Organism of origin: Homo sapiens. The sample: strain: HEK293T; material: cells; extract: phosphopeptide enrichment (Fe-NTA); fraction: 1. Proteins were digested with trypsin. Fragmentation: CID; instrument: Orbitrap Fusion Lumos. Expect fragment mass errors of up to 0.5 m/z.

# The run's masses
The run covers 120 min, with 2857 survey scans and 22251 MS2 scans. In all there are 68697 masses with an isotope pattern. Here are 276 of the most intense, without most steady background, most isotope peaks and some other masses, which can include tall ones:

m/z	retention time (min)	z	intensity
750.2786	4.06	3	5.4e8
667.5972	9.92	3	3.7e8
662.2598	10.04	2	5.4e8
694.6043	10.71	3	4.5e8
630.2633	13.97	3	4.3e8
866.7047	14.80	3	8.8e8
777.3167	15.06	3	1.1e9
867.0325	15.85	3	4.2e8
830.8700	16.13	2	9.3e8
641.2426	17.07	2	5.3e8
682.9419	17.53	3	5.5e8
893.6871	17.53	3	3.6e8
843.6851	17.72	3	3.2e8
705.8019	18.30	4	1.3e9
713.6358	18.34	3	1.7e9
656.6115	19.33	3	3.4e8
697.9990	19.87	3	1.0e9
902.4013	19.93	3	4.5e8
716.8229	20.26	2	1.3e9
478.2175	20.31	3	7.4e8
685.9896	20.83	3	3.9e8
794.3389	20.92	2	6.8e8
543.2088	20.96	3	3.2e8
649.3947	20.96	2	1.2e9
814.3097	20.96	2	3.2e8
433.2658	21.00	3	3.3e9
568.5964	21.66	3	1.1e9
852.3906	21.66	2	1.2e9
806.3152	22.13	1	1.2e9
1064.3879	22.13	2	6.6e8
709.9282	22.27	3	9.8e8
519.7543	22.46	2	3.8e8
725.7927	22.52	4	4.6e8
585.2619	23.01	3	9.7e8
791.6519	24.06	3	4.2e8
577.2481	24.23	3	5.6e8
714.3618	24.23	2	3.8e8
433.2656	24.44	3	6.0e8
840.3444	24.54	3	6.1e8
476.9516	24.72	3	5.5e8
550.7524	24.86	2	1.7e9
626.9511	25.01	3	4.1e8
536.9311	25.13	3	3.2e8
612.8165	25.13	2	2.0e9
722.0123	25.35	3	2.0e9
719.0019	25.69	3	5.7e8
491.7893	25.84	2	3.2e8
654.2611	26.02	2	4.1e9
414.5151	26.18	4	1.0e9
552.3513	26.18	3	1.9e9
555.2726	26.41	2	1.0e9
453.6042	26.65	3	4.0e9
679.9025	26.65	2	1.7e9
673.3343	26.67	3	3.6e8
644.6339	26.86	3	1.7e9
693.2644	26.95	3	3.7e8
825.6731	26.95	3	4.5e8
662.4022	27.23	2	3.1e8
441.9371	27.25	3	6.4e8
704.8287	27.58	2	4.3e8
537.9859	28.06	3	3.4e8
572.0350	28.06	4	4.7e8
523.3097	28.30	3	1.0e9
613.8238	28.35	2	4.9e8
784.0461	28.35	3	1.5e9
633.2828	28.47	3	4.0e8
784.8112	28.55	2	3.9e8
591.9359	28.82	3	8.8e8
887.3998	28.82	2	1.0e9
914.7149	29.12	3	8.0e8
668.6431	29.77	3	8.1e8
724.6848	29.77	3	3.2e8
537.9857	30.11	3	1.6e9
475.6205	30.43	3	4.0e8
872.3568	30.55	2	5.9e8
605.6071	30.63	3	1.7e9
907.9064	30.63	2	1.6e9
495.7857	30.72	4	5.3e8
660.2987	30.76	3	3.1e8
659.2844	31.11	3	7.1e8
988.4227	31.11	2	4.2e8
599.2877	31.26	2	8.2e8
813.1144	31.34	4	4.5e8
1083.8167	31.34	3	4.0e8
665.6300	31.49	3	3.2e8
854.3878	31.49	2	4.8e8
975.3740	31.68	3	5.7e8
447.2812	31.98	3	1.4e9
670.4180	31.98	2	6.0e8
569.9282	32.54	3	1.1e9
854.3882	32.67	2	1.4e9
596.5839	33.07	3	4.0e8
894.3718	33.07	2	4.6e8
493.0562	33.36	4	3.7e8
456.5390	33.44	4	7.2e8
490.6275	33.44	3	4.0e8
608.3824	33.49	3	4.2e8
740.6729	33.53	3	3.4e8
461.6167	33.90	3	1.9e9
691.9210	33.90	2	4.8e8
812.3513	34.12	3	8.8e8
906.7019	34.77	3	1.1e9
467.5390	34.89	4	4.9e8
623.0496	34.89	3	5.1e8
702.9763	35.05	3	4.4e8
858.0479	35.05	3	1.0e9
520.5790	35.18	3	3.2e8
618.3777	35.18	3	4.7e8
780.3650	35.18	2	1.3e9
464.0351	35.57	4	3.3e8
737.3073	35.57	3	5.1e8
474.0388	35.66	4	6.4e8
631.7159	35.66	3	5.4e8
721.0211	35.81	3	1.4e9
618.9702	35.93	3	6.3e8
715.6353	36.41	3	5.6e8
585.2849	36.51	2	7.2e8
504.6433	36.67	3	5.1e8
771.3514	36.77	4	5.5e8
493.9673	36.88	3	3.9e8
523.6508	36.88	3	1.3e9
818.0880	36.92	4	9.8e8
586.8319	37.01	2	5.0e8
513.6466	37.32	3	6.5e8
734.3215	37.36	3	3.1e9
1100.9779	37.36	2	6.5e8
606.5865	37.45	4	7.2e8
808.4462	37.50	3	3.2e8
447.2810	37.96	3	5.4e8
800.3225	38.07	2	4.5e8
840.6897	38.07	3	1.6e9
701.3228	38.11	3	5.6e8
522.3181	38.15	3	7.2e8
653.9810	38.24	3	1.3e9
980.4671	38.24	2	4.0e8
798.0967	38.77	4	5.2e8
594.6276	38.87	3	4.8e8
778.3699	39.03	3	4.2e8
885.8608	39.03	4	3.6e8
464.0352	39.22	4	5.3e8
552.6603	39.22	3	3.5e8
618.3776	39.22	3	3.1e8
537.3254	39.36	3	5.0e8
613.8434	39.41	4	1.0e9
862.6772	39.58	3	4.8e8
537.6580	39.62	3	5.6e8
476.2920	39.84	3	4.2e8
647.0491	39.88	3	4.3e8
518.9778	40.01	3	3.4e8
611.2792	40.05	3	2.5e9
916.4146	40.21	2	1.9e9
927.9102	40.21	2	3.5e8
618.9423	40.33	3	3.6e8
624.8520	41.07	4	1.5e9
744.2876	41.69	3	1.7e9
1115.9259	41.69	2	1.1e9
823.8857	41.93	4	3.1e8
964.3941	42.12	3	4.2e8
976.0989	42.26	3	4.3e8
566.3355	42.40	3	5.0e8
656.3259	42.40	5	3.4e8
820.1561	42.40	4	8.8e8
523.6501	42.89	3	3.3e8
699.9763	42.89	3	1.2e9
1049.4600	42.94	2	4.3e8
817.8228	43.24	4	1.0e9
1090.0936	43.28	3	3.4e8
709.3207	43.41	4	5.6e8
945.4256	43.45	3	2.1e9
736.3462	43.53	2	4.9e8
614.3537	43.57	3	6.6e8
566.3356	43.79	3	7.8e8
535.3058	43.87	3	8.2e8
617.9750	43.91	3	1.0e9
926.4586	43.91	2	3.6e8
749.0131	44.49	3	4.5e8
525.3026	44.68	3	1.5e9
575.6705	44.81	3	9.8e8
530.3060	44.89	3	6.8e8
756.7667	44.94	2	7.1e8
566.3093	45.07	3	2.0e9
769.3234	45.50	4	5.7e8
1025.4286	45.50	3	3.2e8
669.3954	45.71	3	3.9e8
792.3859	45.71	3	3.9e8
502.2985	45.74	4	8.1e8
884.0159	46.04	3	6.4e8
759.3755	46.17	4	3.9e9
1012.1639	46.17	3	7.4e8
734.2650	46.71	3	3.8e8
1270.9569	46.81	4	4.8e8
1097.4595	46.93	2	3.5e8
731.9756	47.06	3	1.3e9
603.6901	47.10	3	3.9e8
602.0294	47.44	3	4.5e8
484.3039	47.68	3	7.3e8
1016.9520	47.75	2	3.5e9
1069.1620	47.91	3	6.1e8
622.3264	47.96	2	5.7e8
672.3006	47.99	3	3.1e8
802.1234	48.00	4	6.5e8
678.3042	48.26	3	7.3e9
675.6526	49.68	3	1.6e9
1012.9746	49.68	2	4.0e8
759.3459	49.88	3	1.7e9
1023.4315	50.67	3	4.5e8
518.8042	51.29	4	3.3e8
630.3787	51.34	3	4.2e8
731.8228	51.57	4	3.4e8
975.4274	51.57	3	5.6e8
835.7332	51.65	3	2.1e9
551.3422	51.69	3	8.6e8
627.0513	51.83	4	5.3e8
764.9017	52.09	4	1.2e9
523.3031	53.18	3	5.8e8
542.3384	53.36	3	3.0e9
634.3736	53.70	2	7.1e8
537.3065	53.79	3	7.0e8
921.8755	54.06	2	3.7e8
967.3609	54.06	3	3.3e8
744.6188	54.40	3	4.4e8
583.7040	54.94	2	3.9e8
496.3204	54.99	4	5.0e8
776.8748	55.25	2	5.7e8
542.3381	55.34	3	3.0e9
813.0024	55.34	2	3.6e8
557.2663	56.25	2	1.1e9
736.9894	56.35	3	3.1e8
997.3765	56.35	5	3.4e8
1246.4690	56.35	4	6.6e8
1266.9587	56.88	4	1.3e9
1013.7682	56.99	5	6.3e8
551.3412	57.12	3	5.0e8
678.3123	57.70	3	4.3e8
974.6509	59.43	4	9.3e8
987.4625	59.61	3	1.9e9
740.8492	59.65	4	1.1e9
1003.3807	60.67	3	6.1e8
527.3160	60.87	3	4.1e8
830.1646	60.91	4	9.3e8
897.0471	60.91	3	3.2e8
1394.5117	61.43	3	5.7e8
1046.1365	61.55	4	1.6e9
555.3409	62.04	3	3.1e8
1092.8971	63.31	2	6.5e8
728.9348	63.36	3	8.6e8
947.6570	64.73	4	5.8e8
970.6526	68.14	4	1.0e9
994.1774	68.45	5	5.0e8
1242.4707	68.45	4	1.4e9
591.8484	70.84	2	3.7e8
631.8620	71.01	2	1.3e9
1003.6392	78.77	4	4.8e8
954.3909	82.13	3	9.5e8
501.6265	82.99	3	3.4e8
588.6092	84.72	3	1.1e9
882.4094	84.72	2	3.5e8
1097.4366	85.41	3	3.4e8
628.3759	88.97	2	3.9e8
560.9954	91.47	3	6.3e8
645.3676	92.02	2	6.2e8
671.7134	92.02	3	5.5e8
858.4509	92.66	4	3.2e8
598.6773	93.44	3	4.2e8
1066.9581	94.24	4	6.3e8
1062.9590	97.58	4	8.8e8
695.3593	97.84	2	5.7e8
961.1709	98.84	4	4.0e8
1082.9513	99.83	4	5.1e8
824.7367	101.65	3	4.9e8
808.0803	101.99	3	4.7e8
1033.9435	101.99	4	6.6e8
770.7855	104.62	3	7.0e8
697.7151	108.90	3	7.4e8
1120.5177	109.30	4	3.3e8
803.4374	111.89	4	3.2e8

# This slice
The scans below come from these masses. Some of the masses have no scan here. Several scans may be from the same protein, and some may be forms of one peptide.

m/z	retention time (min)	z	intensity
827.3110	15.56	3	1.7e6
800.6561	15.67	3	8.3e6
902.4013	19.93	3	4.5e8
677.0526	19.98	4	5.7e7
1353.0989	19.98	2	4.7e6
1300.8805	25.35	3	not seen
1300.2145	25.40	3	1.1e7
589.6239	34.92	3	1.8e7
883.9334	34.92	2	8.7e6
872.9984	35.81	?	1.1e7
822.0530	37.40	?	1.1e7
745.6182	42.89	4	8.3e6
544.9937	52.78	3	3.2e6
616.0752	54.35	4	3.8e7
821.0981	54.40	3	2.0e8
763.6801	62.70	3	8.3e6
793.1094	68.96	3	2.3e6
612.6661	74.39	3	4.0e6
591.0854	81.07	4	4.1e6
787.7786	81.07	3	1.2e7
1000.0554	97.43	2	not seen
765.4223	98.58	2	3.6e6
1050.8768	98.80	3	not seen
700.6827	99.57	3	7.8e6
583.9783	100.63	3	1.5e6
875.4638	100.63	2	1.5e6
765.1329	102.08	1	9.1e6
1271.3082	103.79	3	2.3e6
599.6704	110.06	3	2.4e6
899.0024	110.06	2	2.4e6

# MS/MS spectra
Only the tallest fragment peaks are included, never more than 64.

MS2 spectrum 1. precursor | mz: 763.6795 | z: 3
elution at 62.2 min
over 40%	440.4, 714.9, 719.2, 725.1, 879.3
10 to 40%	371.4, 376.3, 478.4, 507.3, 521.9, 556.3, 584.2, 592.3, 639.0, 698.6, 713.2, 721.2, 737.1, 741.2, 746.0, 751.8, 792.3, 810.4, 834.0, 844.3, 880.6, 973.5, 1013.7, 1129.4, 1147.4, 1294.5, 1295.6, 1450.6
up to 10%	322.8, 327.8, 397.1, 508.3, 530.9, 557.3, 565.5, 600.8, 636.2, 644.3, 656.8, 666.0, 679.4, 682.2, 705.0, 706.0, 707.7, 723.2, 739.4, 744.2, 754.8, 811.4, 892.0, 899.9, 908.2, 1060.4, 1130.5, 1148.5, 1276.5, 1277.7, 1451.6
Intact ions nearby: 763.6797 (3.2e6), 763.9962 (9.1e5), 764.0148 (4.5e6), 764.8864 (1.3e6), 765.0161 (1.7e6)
Explained peaks: 376.3: y1, 507.3: y2, 644.3: y3, 322.8: y3++, 741.2: y4, 371.4: y4++, 636.2: b3, 723.2: b4, 973.5: b6, 1060.4: b7, 530.9: b7++, 1147.4: b8, 1294.5: b9, 892.0: b13++, 899.9: y13-H2O++, 792.3: b5-H2O, 521.9: b7-H2O++, 1129.4: b8-H2O, 565.5: b8-H2O++, 1276.5: b9-H2O, 682.2: b10-H2O++, 1450.6: b11-H3PO4, 810.4: b5 or y5-H3PO4, 508.3: y2 13C, 1130.5: b8-H2O 13C, 1148.5: b8 13C, 1277.7: b9-H2O 13C, 1295.6: b9 13C, 1451.6: b11-H3PO4 13C
Putative peptide: [TMT6plex]-ENYSSYSSFSS[Phospho]PHMK[TMT6plex]
Conf.: weak
Next best: [TMT6plex]-ENYSSYSSFS[Phospho]SPHMK[TMT6plex] [weak]
Too few site-determining ions to place the modification firmly.
From: DBIRD complex subunit ZNF326 (ZNF326, Q5BKZ1)

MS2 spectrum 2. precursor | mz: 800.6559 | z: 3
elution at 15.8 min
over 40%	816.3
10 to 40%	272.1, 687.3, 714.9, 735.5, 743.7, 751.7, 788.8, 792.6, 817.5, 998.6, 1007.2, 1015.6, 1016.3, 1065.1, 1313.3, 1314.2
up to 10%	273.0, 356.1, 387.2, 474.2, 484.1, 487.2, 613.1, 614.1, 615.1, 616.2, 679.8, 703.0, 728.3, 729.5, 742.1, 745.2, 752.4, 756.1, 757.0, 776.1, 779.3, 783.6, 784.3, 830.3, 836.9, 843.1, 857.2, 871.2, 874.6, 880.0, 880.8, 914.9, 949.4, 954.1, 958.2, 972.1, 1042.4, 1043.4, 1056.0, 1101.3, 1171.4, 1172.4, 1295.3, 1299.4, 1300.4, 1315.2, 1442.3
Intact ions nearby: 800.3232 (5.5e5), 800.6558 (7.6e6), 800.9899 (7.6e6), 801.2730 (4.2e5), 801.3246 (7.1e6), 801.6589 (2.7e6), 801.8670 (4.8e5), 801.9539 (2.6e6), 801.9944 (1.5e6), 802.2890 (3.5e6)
Explained peaks: 272.1: y2, 387.2: y3, 474.2: y4, 728.3: y6, 843.1: y7, 1101.3: y9, 679.8: y11++, 792.6: y13++, 857.2: y14++, 487.2: b2, 616.2: b3, 687.3: b4, 816.3: b5, 1042.4: b7, 1171.4: b8, 1299.4: b9, 714.9: b10++, 779.3: b11++, 836.9: b12++, 1007.2: b15++, 1065.1: b16++, 745.2: y7-H3PO4, 914.9: b14-H3PO4++, 998.6: b15-H2O++, 1016.3: b16-H3PO4++, 817.5: b5 13C, 1043.4: b7 13C, 1172.4: b8 13C, 1300.4: b9 13C
Putative peptide: [TMT6plex]-EQEAEPEEQEEDS[Phospho]SSDPR
Conf.: weak
Next best: [TMT6plex]-EQEAEPEEQEEDSS[Phospho]SDPR [weak]
Too few site-determining ions to place the modification firmly.
From: Microfibrillar-associated protein 1 (MFAP1, P55081)

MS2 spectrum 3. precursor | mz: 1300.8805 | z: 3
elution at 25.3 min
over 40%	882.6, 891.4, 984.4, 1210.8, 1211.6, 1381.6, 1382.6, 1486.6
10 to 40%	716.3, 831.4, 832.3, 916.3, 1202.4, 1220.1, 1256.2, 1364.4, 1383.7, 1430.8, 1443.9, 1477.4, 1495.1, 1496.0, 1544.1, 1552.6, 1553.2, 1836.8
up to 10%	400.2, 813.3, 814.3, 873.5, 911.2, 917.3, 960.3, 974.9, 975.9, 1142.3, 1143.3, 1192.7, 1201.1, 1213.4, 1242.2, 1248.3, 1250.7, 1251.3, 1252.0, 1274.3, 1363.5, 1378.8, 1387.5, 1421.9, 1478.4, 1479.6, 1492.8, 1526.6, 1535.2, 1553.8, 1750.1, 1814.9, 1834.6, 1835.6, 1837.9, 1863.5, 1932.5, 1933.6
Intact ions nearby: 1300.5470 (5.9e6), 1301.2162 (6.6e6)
Explained peaks: 916.3: y7, 1142.3: y9, 1381.6: y12, 891.4: y15++, 984.4: y17++, 716.3: b4, 831.4: b5, 960.3: b6, 1202.4: b20++, 1363.5: y12-H2O, 1364.4: y12-NH3, 1834.6: b16-H3PO4, 1210.8: b21-H3PO4++, 1250.7: b21-H2O++, 1378.8: b25-H3PO4++, 813.3: b5-H2O or b13-H2O++, 832.3: b5 13C, 917.3: y7 13C
Putative peptide: [TMT6plex]-QRSDDES[Phospho]PSTSSGSSDADQRDPAAPEPEEQEER isolated at M+2
Conf.: weak
Next best: [TMT6plex]-QRSDDESPSTSSGS[Phospho]SDADQRDPAAPEPEEQEER isolated at M+2 [very weak]; [TMT6plex]-QRSDDESPSTSS[Phospho]GSSDADQRDPAAPEPEEQEER isolated at M+2 [very weak]; [TMT6plex]-QRSDDESPSTS[Phospho]SGSSDADQRDPAAPEPEEQEER isolated at M+2 [very weak]
Too few site-determining ions to place the modification firmly.
From: Ubiquitin-conjugating enzyme E2 E3 (UBE2E3, Q969T4), if the peptide is right

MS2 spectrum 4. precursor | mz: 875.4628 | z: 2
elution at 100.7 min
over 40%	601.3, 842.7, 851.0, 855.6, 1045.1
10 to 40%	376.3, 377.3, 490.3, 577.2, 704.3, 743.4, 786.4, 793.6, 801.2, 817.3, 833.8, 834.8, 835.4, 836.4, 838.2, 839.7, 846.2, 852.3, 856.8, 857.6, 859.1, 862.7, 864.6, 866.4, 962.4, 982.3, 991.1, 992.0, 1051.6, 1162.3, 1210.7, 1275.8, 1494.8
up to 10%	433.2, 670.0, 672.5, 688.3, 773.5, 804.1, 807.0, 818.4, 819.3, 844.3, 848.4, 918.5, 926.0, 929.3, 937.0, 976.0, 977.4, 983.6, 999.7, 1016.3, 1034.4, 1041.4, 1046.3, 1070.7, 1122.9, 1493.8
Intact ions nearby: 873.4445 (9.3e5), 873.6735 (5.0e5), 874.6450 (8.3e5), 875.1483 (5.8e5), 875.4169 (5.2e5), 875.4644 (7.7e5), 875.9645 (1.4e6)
Explained peaks: 376.3: y1, 433.2: y2, 601.3: y4, 377.3: b1, 490.3: b2, 577.2: b3, 819.3: b5, 962.4: y7-H3PO4, 1275.8: y10-H3PO4, 672.5: b4-H2O, 1051.6: b7-H3PO4, 866.4: p-H2O++
Putative peptide: [TMT6plex]-FLSLEYS[Phospho]PAGK[TMT6plex]
Conf.: very strong
Next best: none
From: Rho GTPase-activating protein 39 (ARHGAP39, Q9C0H5)

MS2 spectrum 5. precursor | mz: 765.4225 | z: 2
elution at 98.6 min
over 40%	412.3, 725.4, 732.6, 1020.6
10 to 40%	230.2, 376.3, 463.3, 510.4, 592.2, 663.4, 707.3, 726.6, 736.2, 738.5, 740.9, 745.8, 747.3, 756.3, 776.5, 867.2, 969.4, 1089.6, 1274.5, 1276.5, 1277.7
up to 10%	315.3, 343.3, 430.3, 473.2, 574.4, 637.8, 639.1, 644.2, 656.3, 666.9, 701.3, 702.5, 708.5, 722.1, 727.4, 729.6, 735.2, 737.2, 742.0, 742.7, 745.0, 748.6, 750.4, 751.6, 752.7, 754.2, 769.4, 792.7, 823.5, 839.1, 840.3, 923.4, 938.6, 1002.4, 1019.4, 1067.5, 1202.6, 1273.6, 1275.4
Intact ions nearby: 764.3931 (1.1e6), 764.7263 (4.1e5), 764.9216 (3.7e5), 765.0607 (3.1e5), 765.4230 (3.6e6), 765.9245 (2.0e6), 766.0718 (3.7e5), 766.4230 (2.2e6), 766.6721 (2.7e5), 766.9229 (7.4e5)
Explained peaks: 376.3: y1, 463.3: y2, 592.2: y3, 663.4: y4, 776.5: y5, 923.4: y6, 1020.6: y7, 343.3: b1, 510.4: b2, 938.6: b6, 1067.5: b7, 574.4: y3-H2O, 1089.6: y8-H3PO4, 412.3: b2-H3PO4, 656.3: b4-H3PO4, 769.4: b5-H3PO4, 315.3: a1, 756.3: p-H2O++
Putative peptide: [TMT6plex]-LS[Phospho]PFLAESK[TMT6plex]
Conf.: very strong
Next best: none
From: Trinucleotide repeat-containing gene 18 protein (TNRC18, O15417)

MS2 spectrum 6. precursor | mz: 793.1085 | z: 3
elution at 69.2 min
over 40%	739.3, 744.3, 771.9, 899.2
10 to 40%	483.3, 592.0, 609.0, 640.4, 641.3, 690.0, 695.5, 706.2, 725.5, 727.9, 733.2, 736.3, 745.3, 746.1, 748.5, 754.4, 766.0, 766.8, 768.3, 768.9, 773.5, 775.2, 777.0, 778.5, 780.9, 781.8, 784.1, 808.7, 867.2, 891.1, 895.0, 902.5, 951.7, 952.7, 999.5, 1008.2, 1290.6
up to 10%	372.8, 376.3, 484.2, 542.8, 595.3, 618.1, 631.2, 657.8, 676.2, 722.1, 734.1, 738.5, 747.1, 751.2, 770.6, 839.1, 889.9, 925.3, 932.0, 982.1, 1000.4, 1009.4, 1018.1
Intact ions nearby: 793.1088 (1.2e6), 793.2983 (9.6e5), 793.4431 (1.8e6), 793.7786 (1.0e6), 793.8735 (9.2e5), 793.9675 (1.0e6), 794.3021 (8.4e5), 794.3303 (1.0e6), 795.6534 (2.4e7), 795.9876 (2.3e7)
Explained peaks: 376.3: y1, 744.3: y5, 372.8: y5++, 902.5: y7, 999.5: y8, 777.0: y11++, 899.2: y13++, 1018.1: y15++, 640.4: b7++, 690.0: b8++, 738.5: b9++, 483.3: b3-H3PO4, 542.8: b6-H3PO4++, 484.2: b3-H3PO4 13C, 745.3: y5 13C, 1000.4: y8 13C
Putative peptide: [TMT6plex]-LAS[Phospho]PM[Oxidation]K[TMT6plex]PVPGTPPSSK[TMT6plex]
Conf.: very strong
Next best: none
From: Mediator of RNA polymerase II transcription subunit 1 (MED1, Q15648)

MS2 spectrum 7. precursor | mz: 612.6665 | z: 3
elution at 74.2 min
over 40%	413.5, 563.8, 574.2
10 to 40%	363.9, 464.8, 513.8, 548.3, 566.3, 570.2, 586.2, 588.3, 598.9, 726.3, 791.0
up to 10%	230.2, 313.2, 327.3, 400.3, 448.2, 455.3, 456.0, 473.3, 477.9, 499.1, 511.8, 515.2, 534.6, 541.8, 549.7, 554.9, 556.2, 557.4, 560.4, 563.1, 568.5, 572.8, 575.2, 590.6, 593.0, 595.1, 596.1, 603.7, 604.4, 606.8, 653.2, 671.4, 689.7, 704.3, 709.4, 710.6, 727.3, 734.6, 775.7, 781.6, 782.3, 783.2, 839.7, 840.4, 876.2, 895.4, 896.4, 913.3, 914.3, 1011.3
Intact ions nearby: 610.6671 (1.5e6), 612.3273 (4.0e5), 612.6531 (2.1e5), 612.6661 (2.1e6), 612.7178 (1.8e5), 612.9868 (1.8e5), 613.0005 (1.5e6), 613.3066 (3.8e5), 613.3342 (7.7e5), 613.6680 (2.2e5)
Explained peaks: 726.3: y4, 363.9: y4++, 413.5: y5++, 477.9: y6++, 534.6: y7++, 1011.3: b7, 671.4: b5-H3PO4, 574.2: b4-H3PO4 or y8-H2O++, 727.3: y4 13C
Putative peptide: [TMT6plex]-MGSS[Phospho]PLEVPK[TMT6plex]PR
Conf.: moderate
Next best: [TMT6plex]-MGS[Phospho]SPLEVPK[TMT6plex]PR [very weak]
Too few site-determining ions to place the modification firmly.
From: Phosphatidylinositol-3,5-bisphosphate 3-phosphatase MTMR14 (MTMR14, Q8NCE2)

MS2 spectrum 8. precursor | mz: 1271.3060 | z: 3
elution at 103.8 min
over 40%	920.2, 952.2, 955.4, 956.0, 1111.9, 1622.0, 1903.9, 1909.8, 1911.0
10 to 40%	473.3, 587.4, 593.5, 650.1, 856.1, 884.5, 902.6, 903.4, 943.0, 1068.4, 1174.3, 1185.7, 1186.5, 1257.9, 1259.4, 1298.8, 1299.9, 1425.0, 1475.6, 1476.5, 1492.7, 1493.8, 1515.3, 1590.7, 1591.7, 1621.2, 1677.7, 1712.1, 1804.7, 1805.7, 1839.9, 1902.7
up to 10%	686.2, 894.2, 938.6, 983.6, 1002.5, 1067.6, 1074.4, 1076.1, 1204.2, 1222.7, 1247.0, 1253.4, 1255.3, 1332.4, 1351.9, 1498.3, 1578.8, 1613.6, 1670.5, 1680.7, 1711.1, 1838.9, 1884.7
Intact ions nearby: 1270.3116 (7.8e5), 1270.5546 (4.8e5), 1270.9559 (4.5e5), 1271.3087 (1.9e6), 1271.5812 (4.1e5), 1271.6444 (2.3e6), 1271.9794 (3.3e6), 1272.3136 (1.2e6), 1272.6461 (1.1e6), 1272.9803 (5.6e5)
Explained peaks: 473.3: y2, 1259.4: y10, 1590.7: y13, 1677.7: y14, 903.4: y15++, 1902.7: y16, 952.2: y16++, 1257.9: y22++, 1613.6: y29++, 587.4: b1, 884.5: b4, 983.6: b5, 1185.7: b7, 593.5: b7++, 1298.8: b8, 650.1: b8++, 1711.1: b11, 856.1: b11++, 1838.9: b13, 920.2: b13++, 956.0: b14++, 1068.4: b16++, 1111.9: b17++, 1670.5: b28++, 686.2: y5-H3PO4, 1074.4: y9-H3PO4, 1475.6: y12-H2O, 1476.5: y12-NH3, 1492.7: y13-H3PO4, 1804.7: y16-H3PO4, 943.0: y16-H2O++, 938.6: y17-H3PO4++, 1002.5: y19-H3PO4++, 1621.2: b28-H3PO4++, 1186.5: b7 13C, 1299.9: b8 13C, 1493.8: y13-H3PO4 13C, 1591.7: y13 13C, 1903.9: y16 13C
Putative peptide: [TMT6plex]-K[TMT6plex]PSLVSDLPWEGAAPQSPSFSGSEDSGS[Phospho]PK[TMT6plex]
Conf.: weak
Next best: [TMT6plex]-K[TMT6plex]PSLVSDLPWEGAAPQSPSFSGSEDS[Phospho]GSPK[TMT6plex] [very weak]; [TMT6plex]-K[TMT6plex]PSLVSDLPWEGAAPQSPSFSGS[Phospho]EDSGSPK[TMT6plex] [very weak]
Too few site-determining ions to place the modification firmly.
From: Beta-2-syntrophin (SNTB2, Q13425)

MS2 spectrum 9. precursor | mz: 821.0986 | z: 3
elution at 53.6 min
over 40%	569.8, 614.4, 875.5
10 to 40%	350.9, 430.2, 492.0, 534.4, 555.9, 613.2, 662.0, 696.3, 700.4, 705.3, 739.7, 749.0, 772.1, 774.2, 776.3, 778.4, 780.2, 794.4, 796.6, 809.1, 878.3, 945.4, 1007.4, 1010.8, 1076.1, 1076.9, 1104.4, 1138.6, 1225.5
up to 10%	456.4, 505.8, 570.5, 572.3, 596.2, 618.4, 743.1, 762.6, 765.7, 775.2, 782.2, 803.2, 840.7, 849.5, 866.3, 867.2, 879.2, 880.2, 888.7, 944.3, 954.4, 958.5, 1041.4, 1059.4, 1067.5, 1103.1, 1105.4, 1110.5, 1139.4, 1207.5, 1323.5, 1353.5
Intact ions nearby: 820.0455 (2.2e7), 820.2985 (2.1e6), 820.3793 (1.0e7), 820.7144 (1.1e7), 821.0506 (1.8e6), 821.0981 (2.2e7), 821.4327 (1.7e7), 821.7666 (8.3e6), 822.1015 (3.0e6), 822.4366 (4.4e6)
Explained peaks: 430.2: y4, 614.4: y6, 878.3: y8, 1323.5: y13, 776.3: y16++, 700.4: b2, 350.9: b2++, 456.4: b5++, 1010.8: b6, 505.8: b6++, 1067.5: b7, 534.4: b7++, 1138.6: b8, 569.8: b8++, 618.4: b9++, 662.0: b10++, 705.3: b11++, 749.0: b12++, 596.2: y6-H2O, 780.2: y8-H3PO4, 867.2: y9-H3PO4, 954.4: y10-H3PO4, 1041.4: y11-H3PO4, 1225.5: y13-H3PO4, 1353.5: y15-H3PO4, 875.5: b15-H3PO4++, 1059.4: b19-H3PO4++
Putative peptide: [TMT6plex]-LK[TMT6plex]PGGVGAPSSSSPS[Phospho]PSPSAR
Conf.: strong
Next best: none
From: Symplekin (SYMPK, Q92797)

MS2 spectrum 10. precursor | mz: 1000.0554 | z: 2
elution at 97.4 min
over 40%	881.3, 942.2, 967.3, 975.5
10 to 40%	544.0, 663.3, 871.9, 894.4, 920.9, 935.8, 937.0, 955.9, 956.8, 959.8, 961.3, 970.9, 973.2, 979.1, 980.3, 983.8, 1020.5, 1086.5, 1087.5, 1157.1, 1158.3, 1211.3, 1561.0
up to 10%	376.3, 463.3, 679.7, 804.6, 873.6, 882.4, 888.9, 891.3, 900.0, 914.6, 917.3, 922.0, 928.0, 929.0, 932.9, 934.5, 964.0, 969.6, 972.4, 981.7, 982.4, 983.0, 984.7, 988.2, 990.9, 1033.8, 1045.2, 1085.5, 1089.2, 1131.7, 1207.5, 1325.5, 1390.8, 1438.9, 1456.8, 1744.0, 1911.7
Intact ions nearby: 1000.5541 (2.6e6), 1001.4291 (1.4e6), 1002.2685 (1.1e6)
Compared with scan 5, the neutral mass is about 469.27 Da heavier. Shared peaks include that scan's y1, y2, y4 and y7.
Explained peaks: 376.3: y1, 463.3: y2, 663.3: y4, 1020.5: y7, 1456.8: y10, 881.3: b6-H3PO4, 961.3: b6-H2O, 1390.8: b10-NH3, 990.9: p-H2O++, 882.4: b6-H3PO4 13C
Putative peptide: [TMT6plex]-LAERLS[Phospho]PFLAESK[TMT6plex]
Conf.: strong
Next best: none
From: Trinucleotide repeat-containing gene 18 protein (TNRC18, O15417)

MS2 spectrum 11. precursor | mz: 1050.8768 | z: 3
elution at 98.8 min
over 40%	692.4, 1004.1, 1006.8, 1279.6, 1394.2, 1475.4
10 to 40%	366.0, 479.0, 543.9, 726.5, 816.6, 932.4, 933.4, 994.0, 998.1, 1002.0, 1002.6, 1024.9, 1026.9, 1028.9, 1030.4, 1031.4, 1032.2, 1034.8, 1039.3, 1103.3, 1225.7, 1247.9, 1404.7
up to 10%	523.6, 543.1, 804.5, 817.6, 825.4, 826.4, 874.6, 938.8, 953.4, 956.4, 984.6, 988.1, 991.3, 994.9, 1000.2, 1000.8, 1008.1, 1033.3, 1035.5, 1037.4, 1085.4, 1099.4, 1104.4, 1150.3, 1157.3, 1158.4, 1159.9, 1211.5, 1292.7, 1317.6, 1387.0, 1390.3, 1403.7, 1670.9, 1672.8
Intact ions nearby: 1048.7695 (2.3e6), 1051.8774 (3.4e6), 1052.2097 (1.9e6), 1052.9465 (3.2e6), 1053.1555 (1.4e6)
Explained peaks: 366.0: y4++, 956.4: y6, 479.0: y6++, 692.4: y10++, 874.6: y13++, 1404.7: y23++, 804.5: b5, 932.4: b6, 1403.7: b11, 1211.5: b20++, 726.5: y11-H3PO4++, 825.4: y13-H3PO4++, 988.1: y16-H2O++, 1670.9: b14-H3PO4
Putative peptide: [TMT6plex]-NMTVEQLLTGSPTS[Phospho]PTVEPEK[TMT6plex]PTR
Conf.: strong
Next best: none
From: (E3-independent) E2 ubiquitin-conjugating enzyme (UBE2O, Q9C0C9)

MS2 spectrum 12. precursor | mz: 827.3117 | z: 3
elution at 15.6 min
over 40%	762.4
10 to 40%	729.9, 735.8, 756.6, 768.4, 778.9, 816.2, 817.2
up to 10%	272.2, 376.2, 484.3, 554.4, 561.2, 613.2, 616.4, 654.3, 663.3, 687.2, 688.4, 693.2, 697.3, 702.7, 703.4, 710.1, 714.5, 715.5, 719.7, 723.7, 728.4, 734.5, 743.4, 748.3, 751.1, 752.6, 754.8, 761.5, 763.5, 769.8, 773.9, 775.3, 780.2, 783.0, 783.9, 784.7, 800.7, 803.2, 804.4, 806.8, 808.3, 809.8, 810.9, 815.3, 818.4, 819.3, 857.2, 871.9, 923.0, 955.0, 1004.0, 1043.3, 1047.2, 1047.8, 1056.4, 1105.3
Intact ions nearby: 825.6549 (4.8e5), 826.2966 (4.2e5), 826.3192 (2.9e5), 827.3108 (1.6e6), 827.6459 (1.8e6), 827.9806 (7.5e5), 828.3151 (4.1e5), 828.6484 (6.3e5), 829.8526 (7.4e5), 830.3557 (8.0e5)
Explained peaks: 808.3: y6, 719.7: y11++, 816.2: b5, 778.9: b11++
Putative peptide: [TMT6plex]-EQEAEPEEQEEDS[Phospho]SS[Phospho]DPR
Conf.: very weak
Next best: [TMT6plex]-EQEAEPEEQEEDS[Phospho]S[Phospho]SDPR [very weak]; [TMT6plex]-EQEAEPEEQEEDSS[Phospho]S[Phospho]DPR [very weak]
Too few site-determining ions to place the modification firmly.
From: Microfibrillar-associated protein 1 (MFAP1, P55081)

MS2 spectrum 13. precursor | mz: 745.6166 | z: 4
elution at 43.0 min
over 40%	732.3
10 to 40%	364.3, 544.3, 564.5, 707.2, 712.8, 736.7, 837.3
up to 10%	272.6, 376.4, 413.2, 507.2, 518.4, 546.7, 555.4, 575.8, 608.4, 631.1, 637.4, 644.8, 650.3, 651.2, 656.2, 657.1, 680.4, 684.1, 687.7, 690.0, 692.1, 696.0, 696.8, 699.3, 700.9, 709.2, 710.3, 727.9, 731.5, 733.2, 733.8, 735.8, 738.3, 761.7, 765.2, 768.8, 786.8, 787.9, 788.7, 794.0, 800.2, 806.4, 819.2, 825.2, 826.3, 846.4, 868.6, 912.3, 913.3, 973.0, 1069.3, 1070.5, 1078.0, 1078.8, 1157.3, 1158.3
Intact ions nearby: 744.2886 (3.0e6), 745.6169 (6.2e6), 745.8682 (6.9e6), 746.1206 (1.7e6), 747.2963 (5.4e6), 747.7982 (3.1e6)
Explained peaks: 651.2: y4, 738.3: y5, 912.3: y7, 1070.5: y9, 1157.3: y10, 973.0: y19++, 846.4: b13++, 364.3: b3-H3PO4++, 837.3: b13-H2O++, 564.5: b13+++ or y3, 1078.0: y21++ or b18++, 913.3: y7 13C, 1158.3: y10 13C
Putative peptide: [TMT6plex]-AK[TMT6plex]S[Phospho]PISSGSGGSHMSGTSSSSGMK[TMT6plex]
Conf.: moderate
Next best: [TMT6plex]-AK[TMT6plex]SPISSGSGGS[Phospho]HMSGTSSSSGMK[TMT6plex] [very weak]; [TMT6plex]-AK[TMT6plex]SPISSGSGGSHMS[Phospho]GTSSSSGMK[TMT6plex] [very weak]
Too few site-determining ions to place the modification firmly.
From: Mediator of RNA polymerase II transcription subunit 1 (MED1, Q15648)

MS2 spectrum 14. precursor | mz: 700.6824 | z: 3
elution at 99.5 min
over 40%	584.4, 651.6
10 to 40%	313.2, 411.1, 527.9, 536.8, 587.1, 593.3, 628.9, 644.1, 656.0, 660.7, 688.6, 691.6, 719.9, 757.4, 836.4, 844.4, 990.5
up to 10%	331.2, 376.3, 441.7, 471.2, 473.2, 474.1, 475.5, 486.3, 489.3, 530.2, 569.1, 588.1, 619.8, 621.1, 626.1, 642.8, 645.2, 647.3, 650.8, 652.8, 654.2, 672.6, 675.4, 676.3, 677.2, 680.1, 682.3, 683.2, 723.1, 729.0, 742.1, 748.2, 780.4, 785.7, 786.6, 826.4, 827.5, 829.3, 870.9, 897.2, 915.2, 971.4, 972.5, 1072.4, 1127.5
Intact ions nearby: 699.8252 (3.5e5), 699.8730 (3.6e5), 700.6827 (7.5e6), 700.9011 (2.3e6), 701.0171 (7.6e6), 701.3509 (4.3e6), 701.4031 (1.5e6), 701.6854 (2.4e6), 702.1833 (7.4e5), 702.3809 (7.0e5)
Explained peaks: 530.2: y4, 587.1: y5, 644.1: y6, 844.4: y8, 915.2: y9, 829.3: b6, 971.4: b8, 1072.4: b9, 536.8: b9++, 593.3: b10++, 628.9: b11++, 729.0: b13++, 836.4: b16++, 411.1: y3-H2O, 569.1: y5-H2O, 626.1: y6-H2O, 527.9: b9-H2O++, 584.4: b10-H2O++, 719.9: b13-H2O++, 757.4: b14++ or y7, 588.1: y5 13C, 645.2: y6 13C, 972.5: b8 13C
Putative peptide: [TMT6plex]-NMPGLSAATLASLGGTS[Phospho]SR
Conf.: weak
Next best: [TMT6plex]-NMPGLSAATLASLGGTSS[Phospho]R [weak]
Too few site-determining ions to place the modification firmly.
From: Leucine-rich repeat flightless-interacting protein 1 (LRRFIP1, Q32MZ4)

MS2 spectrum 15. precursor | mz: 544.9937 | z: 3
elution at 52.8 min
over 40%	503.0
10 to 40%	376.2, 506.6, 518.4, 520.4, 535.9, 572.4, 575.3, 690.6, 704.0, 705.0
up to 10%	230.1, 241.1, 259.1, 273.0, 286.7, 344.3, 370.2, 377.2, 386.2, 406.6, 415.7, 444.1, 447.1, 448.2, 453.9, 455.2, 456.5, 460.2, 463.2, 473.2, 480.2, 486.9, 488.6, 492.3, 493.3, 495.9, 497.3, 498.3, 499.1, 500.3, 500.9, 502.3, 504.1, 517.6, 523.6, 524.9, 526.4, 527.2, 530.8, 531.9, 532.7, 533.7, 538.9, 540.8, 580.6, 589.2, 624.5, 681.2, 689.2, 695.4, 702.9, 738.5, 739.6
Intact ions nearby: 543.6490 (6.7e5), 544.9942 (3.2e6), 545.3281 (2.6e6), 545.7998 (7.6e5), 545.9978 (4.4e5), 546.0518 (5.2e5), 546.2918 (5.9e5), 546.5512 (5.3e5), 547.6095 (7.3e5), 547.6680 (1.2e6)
Explained peaks: 376.2: y1, 473.2: y2, 386.2: b1, 503.0: b7++, 575.3: y9-H3PO4++, 453.9: b7-H3PO4++
Putative peptide: [TMT6plex]-RS[Phospho]PAGLLRPK[TMT6plex]
Conf.: very strong
Next best: none
From: Trinucleotide repeat-containing gene 18 protein (TNRC18, O15417)

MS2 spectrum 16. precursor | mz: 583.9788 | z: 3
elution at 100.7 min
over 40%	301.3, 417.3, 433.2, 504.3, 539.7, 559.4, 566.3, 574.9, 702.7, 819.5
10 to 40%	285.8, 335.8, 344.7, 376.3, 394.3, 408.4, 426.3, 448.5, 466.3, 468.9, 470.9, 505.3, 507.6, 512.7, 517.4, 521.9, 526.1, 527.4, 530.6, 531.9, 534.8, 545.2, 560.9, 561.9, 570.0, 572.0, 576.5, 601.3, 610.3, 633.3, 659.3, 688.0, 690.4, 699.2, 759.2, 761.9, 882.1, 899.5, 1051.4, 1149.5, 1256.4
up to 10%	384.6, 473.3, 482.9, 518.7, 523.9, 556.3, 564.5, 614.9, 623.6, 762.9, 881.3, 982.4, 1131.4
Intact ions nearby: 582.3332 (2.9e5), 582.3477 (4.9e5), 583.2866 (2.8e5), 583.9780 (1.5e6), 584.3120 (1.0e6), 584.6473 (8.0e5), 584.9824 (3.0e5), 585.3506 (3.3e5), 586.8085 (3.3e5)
The same neutral mass as scan 4, at another charge and at about the same time. Shared peaks include scan 4's b5, y1, y2 and y4.
Explained peaks: 376.3: y1, 433.2: y2, 504.3: y3, 601.3: y4, 301.3: y4++, 384.6: y5++, 466.3: y6++, 530.6: y7++, 690.4: b4, 819.5: b5, 982.4: b6, 1149.5: b7, 659.3: b9++, 688.0: b10++, 335.8: y5-H3PO4++, 417.3: y6-H3PO4++, 521.9: y7-H2O++, 559.4: b3-H2O, 482.9: b6-H2O++, 526.1: b7-H3PO4++, 566.3: b7-H2O++, 574.9: b8-H3PO4++, 614.9: b8-H2O++, 610.3: b9-H3PO4++, 505.3: y3 13C
Putative peptide: [TMT6plex]-FLSLEYS[Phospho]PAGK[TMT6plex]
Conf.: strong
Next best: [TMT6plex]-FLS[Phospho]LEYSPAGK[TMT6plex] [very weak]
Too few site-determining ions to place the modification firmly.
From: Rho GTPase-activating protein 39 (ARHGAP39, Q9C0H5)

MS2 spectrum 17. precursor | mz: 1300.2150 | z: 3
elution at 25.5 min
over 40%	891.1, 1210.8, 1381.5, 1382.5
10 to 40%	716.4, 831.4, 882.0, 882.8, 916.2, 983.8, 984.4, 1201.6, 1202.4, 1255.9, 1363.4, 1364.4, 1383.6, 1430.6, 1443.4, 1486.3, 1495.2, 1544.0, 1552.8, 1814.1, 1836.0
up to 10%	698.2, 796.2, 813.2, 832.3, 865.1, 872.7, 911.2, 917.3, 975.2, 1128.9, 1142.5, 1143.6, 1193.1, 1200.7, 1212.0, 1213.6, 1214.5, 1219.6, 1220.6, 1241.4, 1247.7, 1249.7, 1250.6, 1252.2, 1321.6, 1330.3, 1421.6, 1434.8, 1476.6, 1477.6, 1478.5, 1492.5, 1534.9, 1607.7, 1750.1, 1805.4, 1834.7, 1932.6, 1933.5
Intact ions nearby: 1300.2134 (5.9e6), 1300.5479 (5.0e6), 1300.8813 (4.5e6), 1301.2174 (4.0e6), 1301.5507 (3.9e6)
Explained peaks: 916.2: y7, 1142.5: y9, 1381.5: y12, 891.1: y15++, 984.4: y17++, 1200.7: y22++, 716.4: b4, 831.4: b5, 1932.6: b16, 1202.4: b20++, 1363.4: y12-H2O, 698.2: b4-H2O, 1834.7: b16-H3PO4, 1210.8: b21-H3PO4++, 1250.6: b21-H2O++, 1330.3: b24-H3PO4++, 1443.4: b26-H3PO4++, 1814.1: b32-H3PO4++, 813.2: b5-H2O or b13-H2O++, 832.3: b5 13C, 917.3: y7 13C, 1143.6: y9 13C, 1364.4: y12-H2O 13C, 1382.5: y12 13C, 1933.5: b16 13C
Putative peptide: [TMT6plex]-QRSDDES[Phospho]PSTSSGSSDADQRDPAAPEPEEQEER
Conf.: weak
Next best: [TMT6plex]-QRSDDESPSTS[Phospho]SGSSDADQRDPAAPEPEEQEER [very weak]; [TMT6plex]-QRSDDESPS[Phospho]TSSGSSDADQRDPAAPEPEEQEER [very weak]; [TMT6plex]-QRSDDESPSTSS[Phospho]GSSDADQRDPAAPEPEEQEER [very weak]
Too few site-determining ions to place the modification firmly.
From: Ubiquitin-conjugating enzyme E2 E3 (UBE2E3, Q969T4), if the peptide is right

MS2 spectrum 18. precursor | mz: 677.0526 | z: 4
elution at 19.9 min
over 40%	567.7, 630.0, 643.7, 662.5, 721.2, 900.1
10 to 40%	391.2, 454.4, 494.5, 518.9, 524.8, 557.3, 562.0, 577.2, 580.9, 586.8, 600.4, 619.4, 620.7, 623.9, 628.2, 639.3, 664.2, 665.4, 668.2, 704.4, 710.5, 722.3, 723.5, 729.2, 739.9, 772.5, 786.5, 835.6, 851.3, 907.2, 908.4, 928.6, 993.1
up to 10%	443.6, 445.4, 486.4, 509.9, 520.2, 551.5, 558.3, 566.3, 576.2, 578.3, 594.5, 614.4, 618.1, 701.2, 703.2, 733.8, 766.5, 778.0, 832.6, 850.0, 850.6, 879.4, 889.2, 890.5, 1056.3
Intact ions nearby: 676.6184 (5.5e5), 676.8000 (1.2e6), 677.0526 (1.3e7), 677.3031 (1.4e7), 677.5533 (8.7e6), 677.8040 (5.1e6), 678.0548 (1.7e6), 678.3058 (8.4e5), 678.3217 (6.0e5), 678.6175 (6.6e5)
Explained peaks: 391.2: y3, 520.2: y4, 577.2: y5, 664.2: y6, 721.2: y7, 907.2: y9, 518.9: y10++, 576.2: y11++, 494.5: b5++, 566.3: b7++, 778.0: b10++, 835.6: b11++, 900.1: b12++, 928.6: b13++, 993.1: b14++, 703.2: y7-H2O, 729.2: b10-H3PO4++, 786.5: b11-H3PO4++, 879.4: b13-H3PO4++, 578.3: y5 13C, 722.3: y7 13C, 908.4: y9 13C
Putative peptide: [TMT6plex]-K[TMT6plex]GDVEGSQS[Phospho]QDEGEGSGESER
Conf.: moderate
Next best: [TMT6plex]-K[TMT6plex]GDVEGS[Phospho]QSQDEGEGSGESER [very weak]
Too few site-determining ions to place the modification firmly.
From: Structural maintenance of chromosomes protein 3 (SMC3, Q9UQE7)

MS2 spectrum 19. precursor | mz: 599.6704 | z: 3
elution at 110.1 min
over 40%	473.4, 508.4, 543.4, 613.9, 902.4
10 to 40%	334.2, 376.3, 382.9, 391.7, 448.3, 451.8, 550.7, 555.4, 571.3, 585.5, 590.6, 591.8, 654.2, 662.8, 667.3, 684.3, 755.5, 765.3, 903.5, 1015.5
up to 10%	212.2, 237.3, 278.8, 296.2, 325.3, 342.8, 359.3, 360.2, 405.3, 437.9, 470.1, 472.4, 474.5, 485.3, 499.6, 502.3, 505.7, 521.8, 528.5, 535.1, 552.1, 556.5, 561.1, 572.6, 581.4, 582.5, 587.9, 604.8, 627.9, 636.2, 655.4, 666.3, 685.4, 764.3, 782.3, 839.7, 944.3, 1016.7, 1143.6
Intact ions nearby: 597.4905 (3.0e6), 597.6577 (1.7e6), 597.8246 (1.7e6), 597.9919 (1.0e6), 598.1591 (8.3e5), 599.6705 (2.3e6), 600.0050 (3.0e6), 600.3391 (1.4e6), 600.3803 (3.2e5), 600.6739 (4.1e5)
Explained peaks: 376.3: y1, 473.4: y2, 237.3: y2++, 782.3: y4, 391.7: y4++, 448.3: y5++, 521.8: y6++, 627.9: y8++, 684.3: y9++, 543.4: b3, 755.5: b5, 451.8: b6++, 508.4: b7++, 1143.6: b8, 572.6: b8++, 359.3: y1-NH3, 278.8: y3-H3PO4++, 765.3: y4-NH3, 342.8: y4-H3PO4++, 499.6: b7-H2O++, 613.9: b9-H3PO4++, 654.2: y3 or b9-H2O++, 662.8: b9++ or b10-H3PO4++, 474.5: y2 13C
Putative peptide: [TMT6plex]-SLLPDFLQT[Phospho]PK[TMT6plex]
Conf.: very strong
Next best: none
From: RecQ-like DNA helicase BLM (BLM, P54132)

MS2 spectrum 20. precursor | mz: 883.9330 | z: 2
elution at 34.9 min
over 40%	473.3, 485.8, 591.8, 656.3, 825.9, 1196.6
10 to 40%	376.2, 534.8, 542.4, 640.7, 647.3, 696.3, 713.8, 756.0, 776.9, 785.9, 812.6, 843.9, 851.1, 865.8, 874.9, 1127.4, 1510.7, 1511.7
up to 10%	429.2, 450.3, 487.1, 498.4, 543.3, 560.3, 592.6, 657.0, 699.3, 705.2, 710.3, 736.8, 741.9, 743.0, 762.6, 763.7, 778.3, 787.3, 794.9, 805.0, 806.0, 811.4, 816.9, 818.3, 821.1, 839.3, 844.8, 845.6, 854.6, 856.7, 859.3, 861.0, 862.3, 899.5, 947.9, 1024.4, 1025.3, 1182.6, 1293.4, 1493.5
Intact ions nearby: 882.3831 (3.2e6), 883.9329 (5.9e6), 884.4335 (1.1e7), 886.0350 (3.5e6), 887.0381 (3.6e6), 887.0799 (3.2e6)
Explained peaks: 376.2: y1, 473.3: y2, 534.8: y5++, 640.7: y7++, 487.1: b4, 699.3: b6, 1127.4: b8, 542.4: y3-H3PO4, 899.5: y4-H3PO4, 485.8: y5-H3PO4++, 1182.6: y7-H3PO4, 591.8: y7-H3PO4++, 656.3: y8-H3PO4++, 713.8: y9-H3PO4++, 778.3: y10-H3PO4++, 1196.6: b9-H3PO4, 1293.4: b10-H3PO4, 647.3: b10-H3PO4++, 696.3: b10++ or y8-H2O++, 874.9: p-H2O++
Putative peptide: [Acetyl]-AEDEPDAK[TMT6plex]S[Phospho]PK[TMT6plex]
Conf.: very strong
Next best: none
From: DNA-binding protein RFX5 (RFX5, P48382)

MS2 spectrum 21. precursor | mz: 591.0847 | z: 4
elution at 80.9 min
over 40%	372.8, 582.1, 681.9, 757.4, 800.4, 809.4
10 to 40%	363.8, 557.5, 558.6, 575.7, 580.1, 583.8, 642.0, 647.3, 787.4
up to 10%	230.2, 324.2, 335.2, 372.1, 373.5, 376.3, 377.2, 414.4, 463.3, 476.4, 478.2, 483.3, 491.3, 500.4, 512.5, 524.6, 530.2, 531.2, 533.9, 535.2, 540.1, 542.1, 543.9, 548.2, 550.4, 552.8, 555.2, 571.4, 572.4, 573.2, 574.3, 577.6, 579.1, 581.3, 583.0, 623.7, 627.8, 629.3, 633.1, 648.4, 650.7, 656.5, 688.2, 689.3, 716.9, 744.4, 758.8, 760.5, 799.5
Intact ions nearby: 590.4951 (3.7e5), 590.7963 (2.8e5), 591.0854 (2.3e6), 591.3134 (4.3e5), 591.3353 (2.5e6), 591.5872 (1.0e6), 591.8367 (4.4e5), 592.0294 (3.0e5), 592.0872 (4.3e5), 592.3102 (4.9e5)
Relative to scan 6, this peptide measures about 15.99 Da lighter. The peaks in common include scan 6's y1, y5 and y5++. Shifted by that mass, divided by the ion's charge: that scan's b8++ to 681.9.
Explained peaks: 376.3: y1, 463.3: y2, 550.4: y3, 647.3: y4, 744.4: y5, 372.8: y5++, 414.4: b2, 681.9: b8++, 483.3: b3-H3PO4, 633.1: b8-H3PO4++, 760.5: b11-H3PO4++, 800.4: b11-H2O++, 583.8: b6++ or b7-H3PO4++, 809.4: b5 or b11++, 377.2: y1 13C, 648.4: y4 13C
Putative peptide: [TMT6plex]-LAS[Phospho]PMK[TMT6plex]PVPGTPPSSK[TMT6plex]
Conf.: very strong
Next best: none
From: Mediator of RNA polymerase II transcription subunit 1 (MED1, Q15648)

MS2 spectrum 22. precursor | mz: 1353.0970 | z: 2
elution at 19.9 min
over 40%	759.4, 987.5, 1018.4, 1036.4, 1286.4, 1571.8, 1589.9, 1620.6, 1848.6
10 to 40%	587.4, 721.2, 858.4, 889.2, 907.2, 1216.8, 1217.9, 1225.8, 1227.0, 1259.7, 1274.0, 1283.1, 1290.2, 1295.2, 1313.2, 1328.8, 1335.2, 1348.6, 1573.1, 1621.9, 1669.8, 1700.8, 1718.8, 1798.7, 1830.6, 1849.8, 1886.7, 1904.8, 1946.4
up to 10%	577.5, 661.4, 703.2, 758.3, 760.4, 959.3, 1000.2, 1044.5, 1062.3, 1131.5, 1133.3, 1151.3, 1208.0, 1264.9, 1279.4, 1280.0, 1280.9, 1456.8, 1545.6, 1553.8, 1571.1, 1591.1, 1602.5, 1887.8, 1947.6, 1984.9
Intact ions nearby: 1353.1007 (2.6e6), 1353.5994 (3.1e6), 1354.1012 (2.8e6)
Explained peaks: 577.5: y5, 721.2: y7, 907.2: y9, 1036.4: y10, 1151.3: y11, 1279.4: y12, 1718.8: y16, 587.4: b1, 759.4: b3, 858.4: b4, 987.5: b5, 1131.5: b7, 1259.7: b8, 1669.8: b11, 1798.7: b12, 1984.9: b14, 703.2: y7-H2O, 889.2: y9-H2O, 1348.6: y13-H3PO4, 1620.6: y16-H3PO4, 1830.6: y17-NH3, 1848.6: y18-H3PO4, 1328.8: b9-H3PO4, 1456.8: b10-H3PO4, 1571.8: b11-H3PO4, 1700.8: b12-H3PO4, 1886.7: b14-H3PO4, 760.4: b3 13C, 1887.8: b14-H3PO4 13C
Putative peptide: [TMT6plex]-K[TMT6plex]GDVEGSQS[Phospho]QDEGEGSGESER
Conf.: very strong
Next best: none
From: Structural maintenance of chromosomes protein 3 (SMC3, Q9UQE7)

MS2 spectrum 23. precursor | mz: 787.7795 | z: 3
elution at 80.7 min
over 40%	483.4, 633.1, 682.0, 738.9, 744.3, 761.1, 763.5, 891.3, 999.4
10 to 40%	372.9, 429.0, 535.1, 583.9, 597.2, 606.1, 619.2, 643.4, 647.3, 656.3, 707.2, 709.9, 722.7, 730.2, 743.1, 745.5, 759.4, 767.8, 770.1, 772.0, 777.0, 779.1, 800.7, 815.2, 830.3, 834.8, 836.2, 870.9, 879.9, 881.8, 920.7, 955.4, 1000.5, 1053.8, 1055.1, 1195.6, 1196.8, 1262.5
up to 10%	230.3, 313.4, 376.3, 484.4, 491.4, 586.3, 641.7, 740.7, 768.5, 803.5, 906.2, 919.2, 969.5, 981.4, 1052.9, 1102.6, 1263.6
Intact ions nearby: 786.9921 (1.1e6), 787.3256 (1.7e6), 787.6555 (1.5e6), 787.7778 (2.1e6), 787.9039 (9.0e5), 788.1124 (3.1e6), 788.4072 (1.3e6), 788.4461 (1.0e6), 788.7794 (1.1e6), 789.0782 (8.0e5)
Same neutral mass as scan 21, in a different charge state and at about the same time. Shared peaks include that scan's b8++, y1, y4, y5 and y5++.
Explained peaks: 376.3: y1, 647.3: y4, 744.3: y5, 372.9: y5++, 999.4: y8, 1195.6: y10, 777.0: y11++, 891.3: y13++, 583.9: b6++, 682.0: b8++, 759.4: b10++, 483.4: b3-H3PO4, 535.1: b6-H3PO4++, 633.1: b8-H3PO4++, 709.9: b10-H3PO4++, 484.4: b3-H3PO4 13C, 745.5: y5 13C, 1000.5: y8 13C, 1196.8: y10 13C
Putative peptide: [TMT6plex]-LAS[Phospho]PMK[TMT6plex]PVPGTPPSSK[TMT6plex]
Conf.: very strong
Next best: none
From: Mediator of RNA polymerase II transcription subunit 1 (MED1, Q15648)

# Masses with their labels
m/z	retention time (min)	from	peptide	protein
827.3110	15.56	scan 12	[TMT6plex]-EQEAEPEEQEEDS[Phospho]SS[Phospho]DPR (site uncertain)	MFAP1
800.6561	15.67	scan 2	[TMT6plex]-EQEAEPEEQEEDS[Phospho]SSDPR (site uncertain)	MFAP1
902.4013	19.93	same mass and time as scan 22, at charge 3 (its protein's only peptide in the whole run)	[TMT6plex]-K[TMT6plex]GDVEGSQS[Phospho]QDEGEGSGESER	SMC3 (rests on one peptide)
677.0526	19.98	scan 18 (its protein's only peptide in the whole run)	[TMT6plex]-K[TMT6plex]GDVEGSQS[Phospho]QDEGEGSGESER (site uncertain)	SMC3 (rests on one peptide)
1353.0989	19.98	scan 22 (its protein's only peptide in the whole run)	[TMT6plex]-K[TMT6plex]GDVEGSQS[Phospho]QDEGEGSGESER	SMC3 (rests on one peptide)
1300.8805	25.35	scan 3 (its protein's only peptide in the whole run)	[TMT6plex]-QRSDDES[Phospho]PSTSSGSSDADQRDPAAPEPEEQEER isolated at M+2 (only a guess)	UBE2E3, if the peptide is right (rests on one peptide)
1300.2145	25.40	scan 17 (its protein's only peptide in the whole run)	[TMT6plex]-QRSDDES[Phospho]PSTSSGSSDADQRDPAAPEPEEQEER (only a guess)	UBE2E3, if the peptide is right (rests on one peptide)
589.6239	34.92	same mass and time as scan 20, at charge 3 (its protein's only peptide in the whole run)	[Acetyl]-AEDEPDAK[TMT6plex]S[Phospho]PK[TMT6plex]	RFX5 (rests on one peptide)
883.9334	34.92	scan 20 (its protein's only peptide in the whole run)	[Acetyl]-AEDEPDAK[TMT6plex]S[Phospho]PK[TMT6plex]	RFX5 (rests on one peptide)
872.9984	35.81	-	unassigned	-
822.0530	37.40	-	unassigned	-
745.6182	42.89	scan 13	[TMT6plex]-AK[TMT6plex]S[Phospho]PISSGSGGSHMSGTSSSSGMK[TMT6plex] (site uncertain)	MED1
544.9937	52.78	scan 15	[TMT6plex]-RS[Phospho]PAGLLRPK[TMT6plex]	TNRC18
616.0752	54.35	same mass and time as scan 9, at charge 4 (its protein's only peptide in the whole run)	[TMT6plex]-LK[TMT6plex]PGGVGAPSSSSPS[Phospho]PSPSAR	SYMPK (rests on one peptide)
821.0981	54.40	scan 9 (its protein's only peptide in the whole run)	[TMT6plex]-LK[TMT6plex]PGGVGAPSSSSPS[Phospho]PSPSAR	SYMPK (rests on one peptide)
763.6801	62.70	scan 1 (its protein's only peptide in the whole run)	[TMT6plex]-ENYSSYSSFSS[Phospho]PHMK[TMT6plex] (site uncertain)	ZNF326 (rests on one peptide)
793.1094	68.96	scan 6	[TMT6plex]-LAS[Phospho]PM[Oxidation]K[TMT6plex]PVPGTPPSSK[TMT6plex]	MED1
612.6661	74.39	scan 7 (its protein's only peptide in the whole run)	[TMT6plex]-MGSS[Phospho]PLEVPK[TMT6plex]PR (site uncertain)	MTMR14 (rests on one peptide)
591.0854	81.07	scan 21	[TMT6plex]-LAS[Phospho]PMK[TMT6plex]PVPGTPPSSK[TMT6plex]	MED1
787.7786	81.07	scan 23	[TMT6plex]-LAS[Phospho]PMK[TMT6plex]PVPGTPPSSK[TMT6plex]	MED1
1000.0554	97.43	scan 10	[TMT6plex]-LAERLS[Phospho]PFLAESK[TMT6plex]	TNRC18
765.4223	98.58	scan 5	[TMT6plex]-LS[Phospho]PFLAESK[TMT6plex]	TNRC18
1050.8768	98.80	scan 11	[TMT6plex]-NMTVEQLLTGSPTS[Phospho]PTVEPEK[TMT6plex]PTR	UBE2O
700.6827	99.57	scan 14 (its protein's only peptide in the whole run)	[TMT6plex]-NMPGLSAATLASLGGTS[Phospho]SR (site uncertain)	LRRFIP1 (rests on one peptide)
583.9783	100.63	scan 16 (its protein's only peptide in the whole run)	[TMT6plex]-FLSLEYS[Phospho]PAGK[TMT6plex] (site uncertain)	ARHGAP39 (rests on one peptide)
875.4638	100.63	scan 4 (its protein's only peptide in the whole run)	[TMT6plex]-FLSLEYS[Phospho]PAGK[TMT6plex]	ARHGAP39 (rests on one peptide)
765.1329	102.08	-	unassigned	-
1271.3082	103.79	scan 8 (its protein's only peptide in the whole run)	[TMT6plex]-K[TMT6plex]PSLVSDLPWEGAAPQSPSFSGSEDSGS[Phospho]PK[TMT6plex] (site uncertain)	SNTB2 (rests on one peptide)
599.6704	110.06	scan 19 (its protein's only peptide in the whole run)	[TMT6plex]-SLLPDFLQT[Phospho]PK[TMT6plex]	BLM (rests on one peptide)
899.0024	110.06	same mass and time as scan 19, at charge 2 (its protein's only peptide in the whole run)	[TMT6plex]-SLLPDFLQT[Phospho]PK[TMT6plex]	BLM (rests on one peptide)

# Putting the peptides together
- Scans 5, 10 and 15: 3 peptides of Trinucleotide repeat-containing gene 18 protein (TNRC18, O15417). These scans cover residues 258-270 and 1924-1933 of its 2968 residues.
- Scans 6, 13, 21 and 23: 2 peptides of Mediator of RNA polymerase II transcription subunit 1 (MED1, Q15648). These scans cover residues 1205-1244 of its 1581 residues.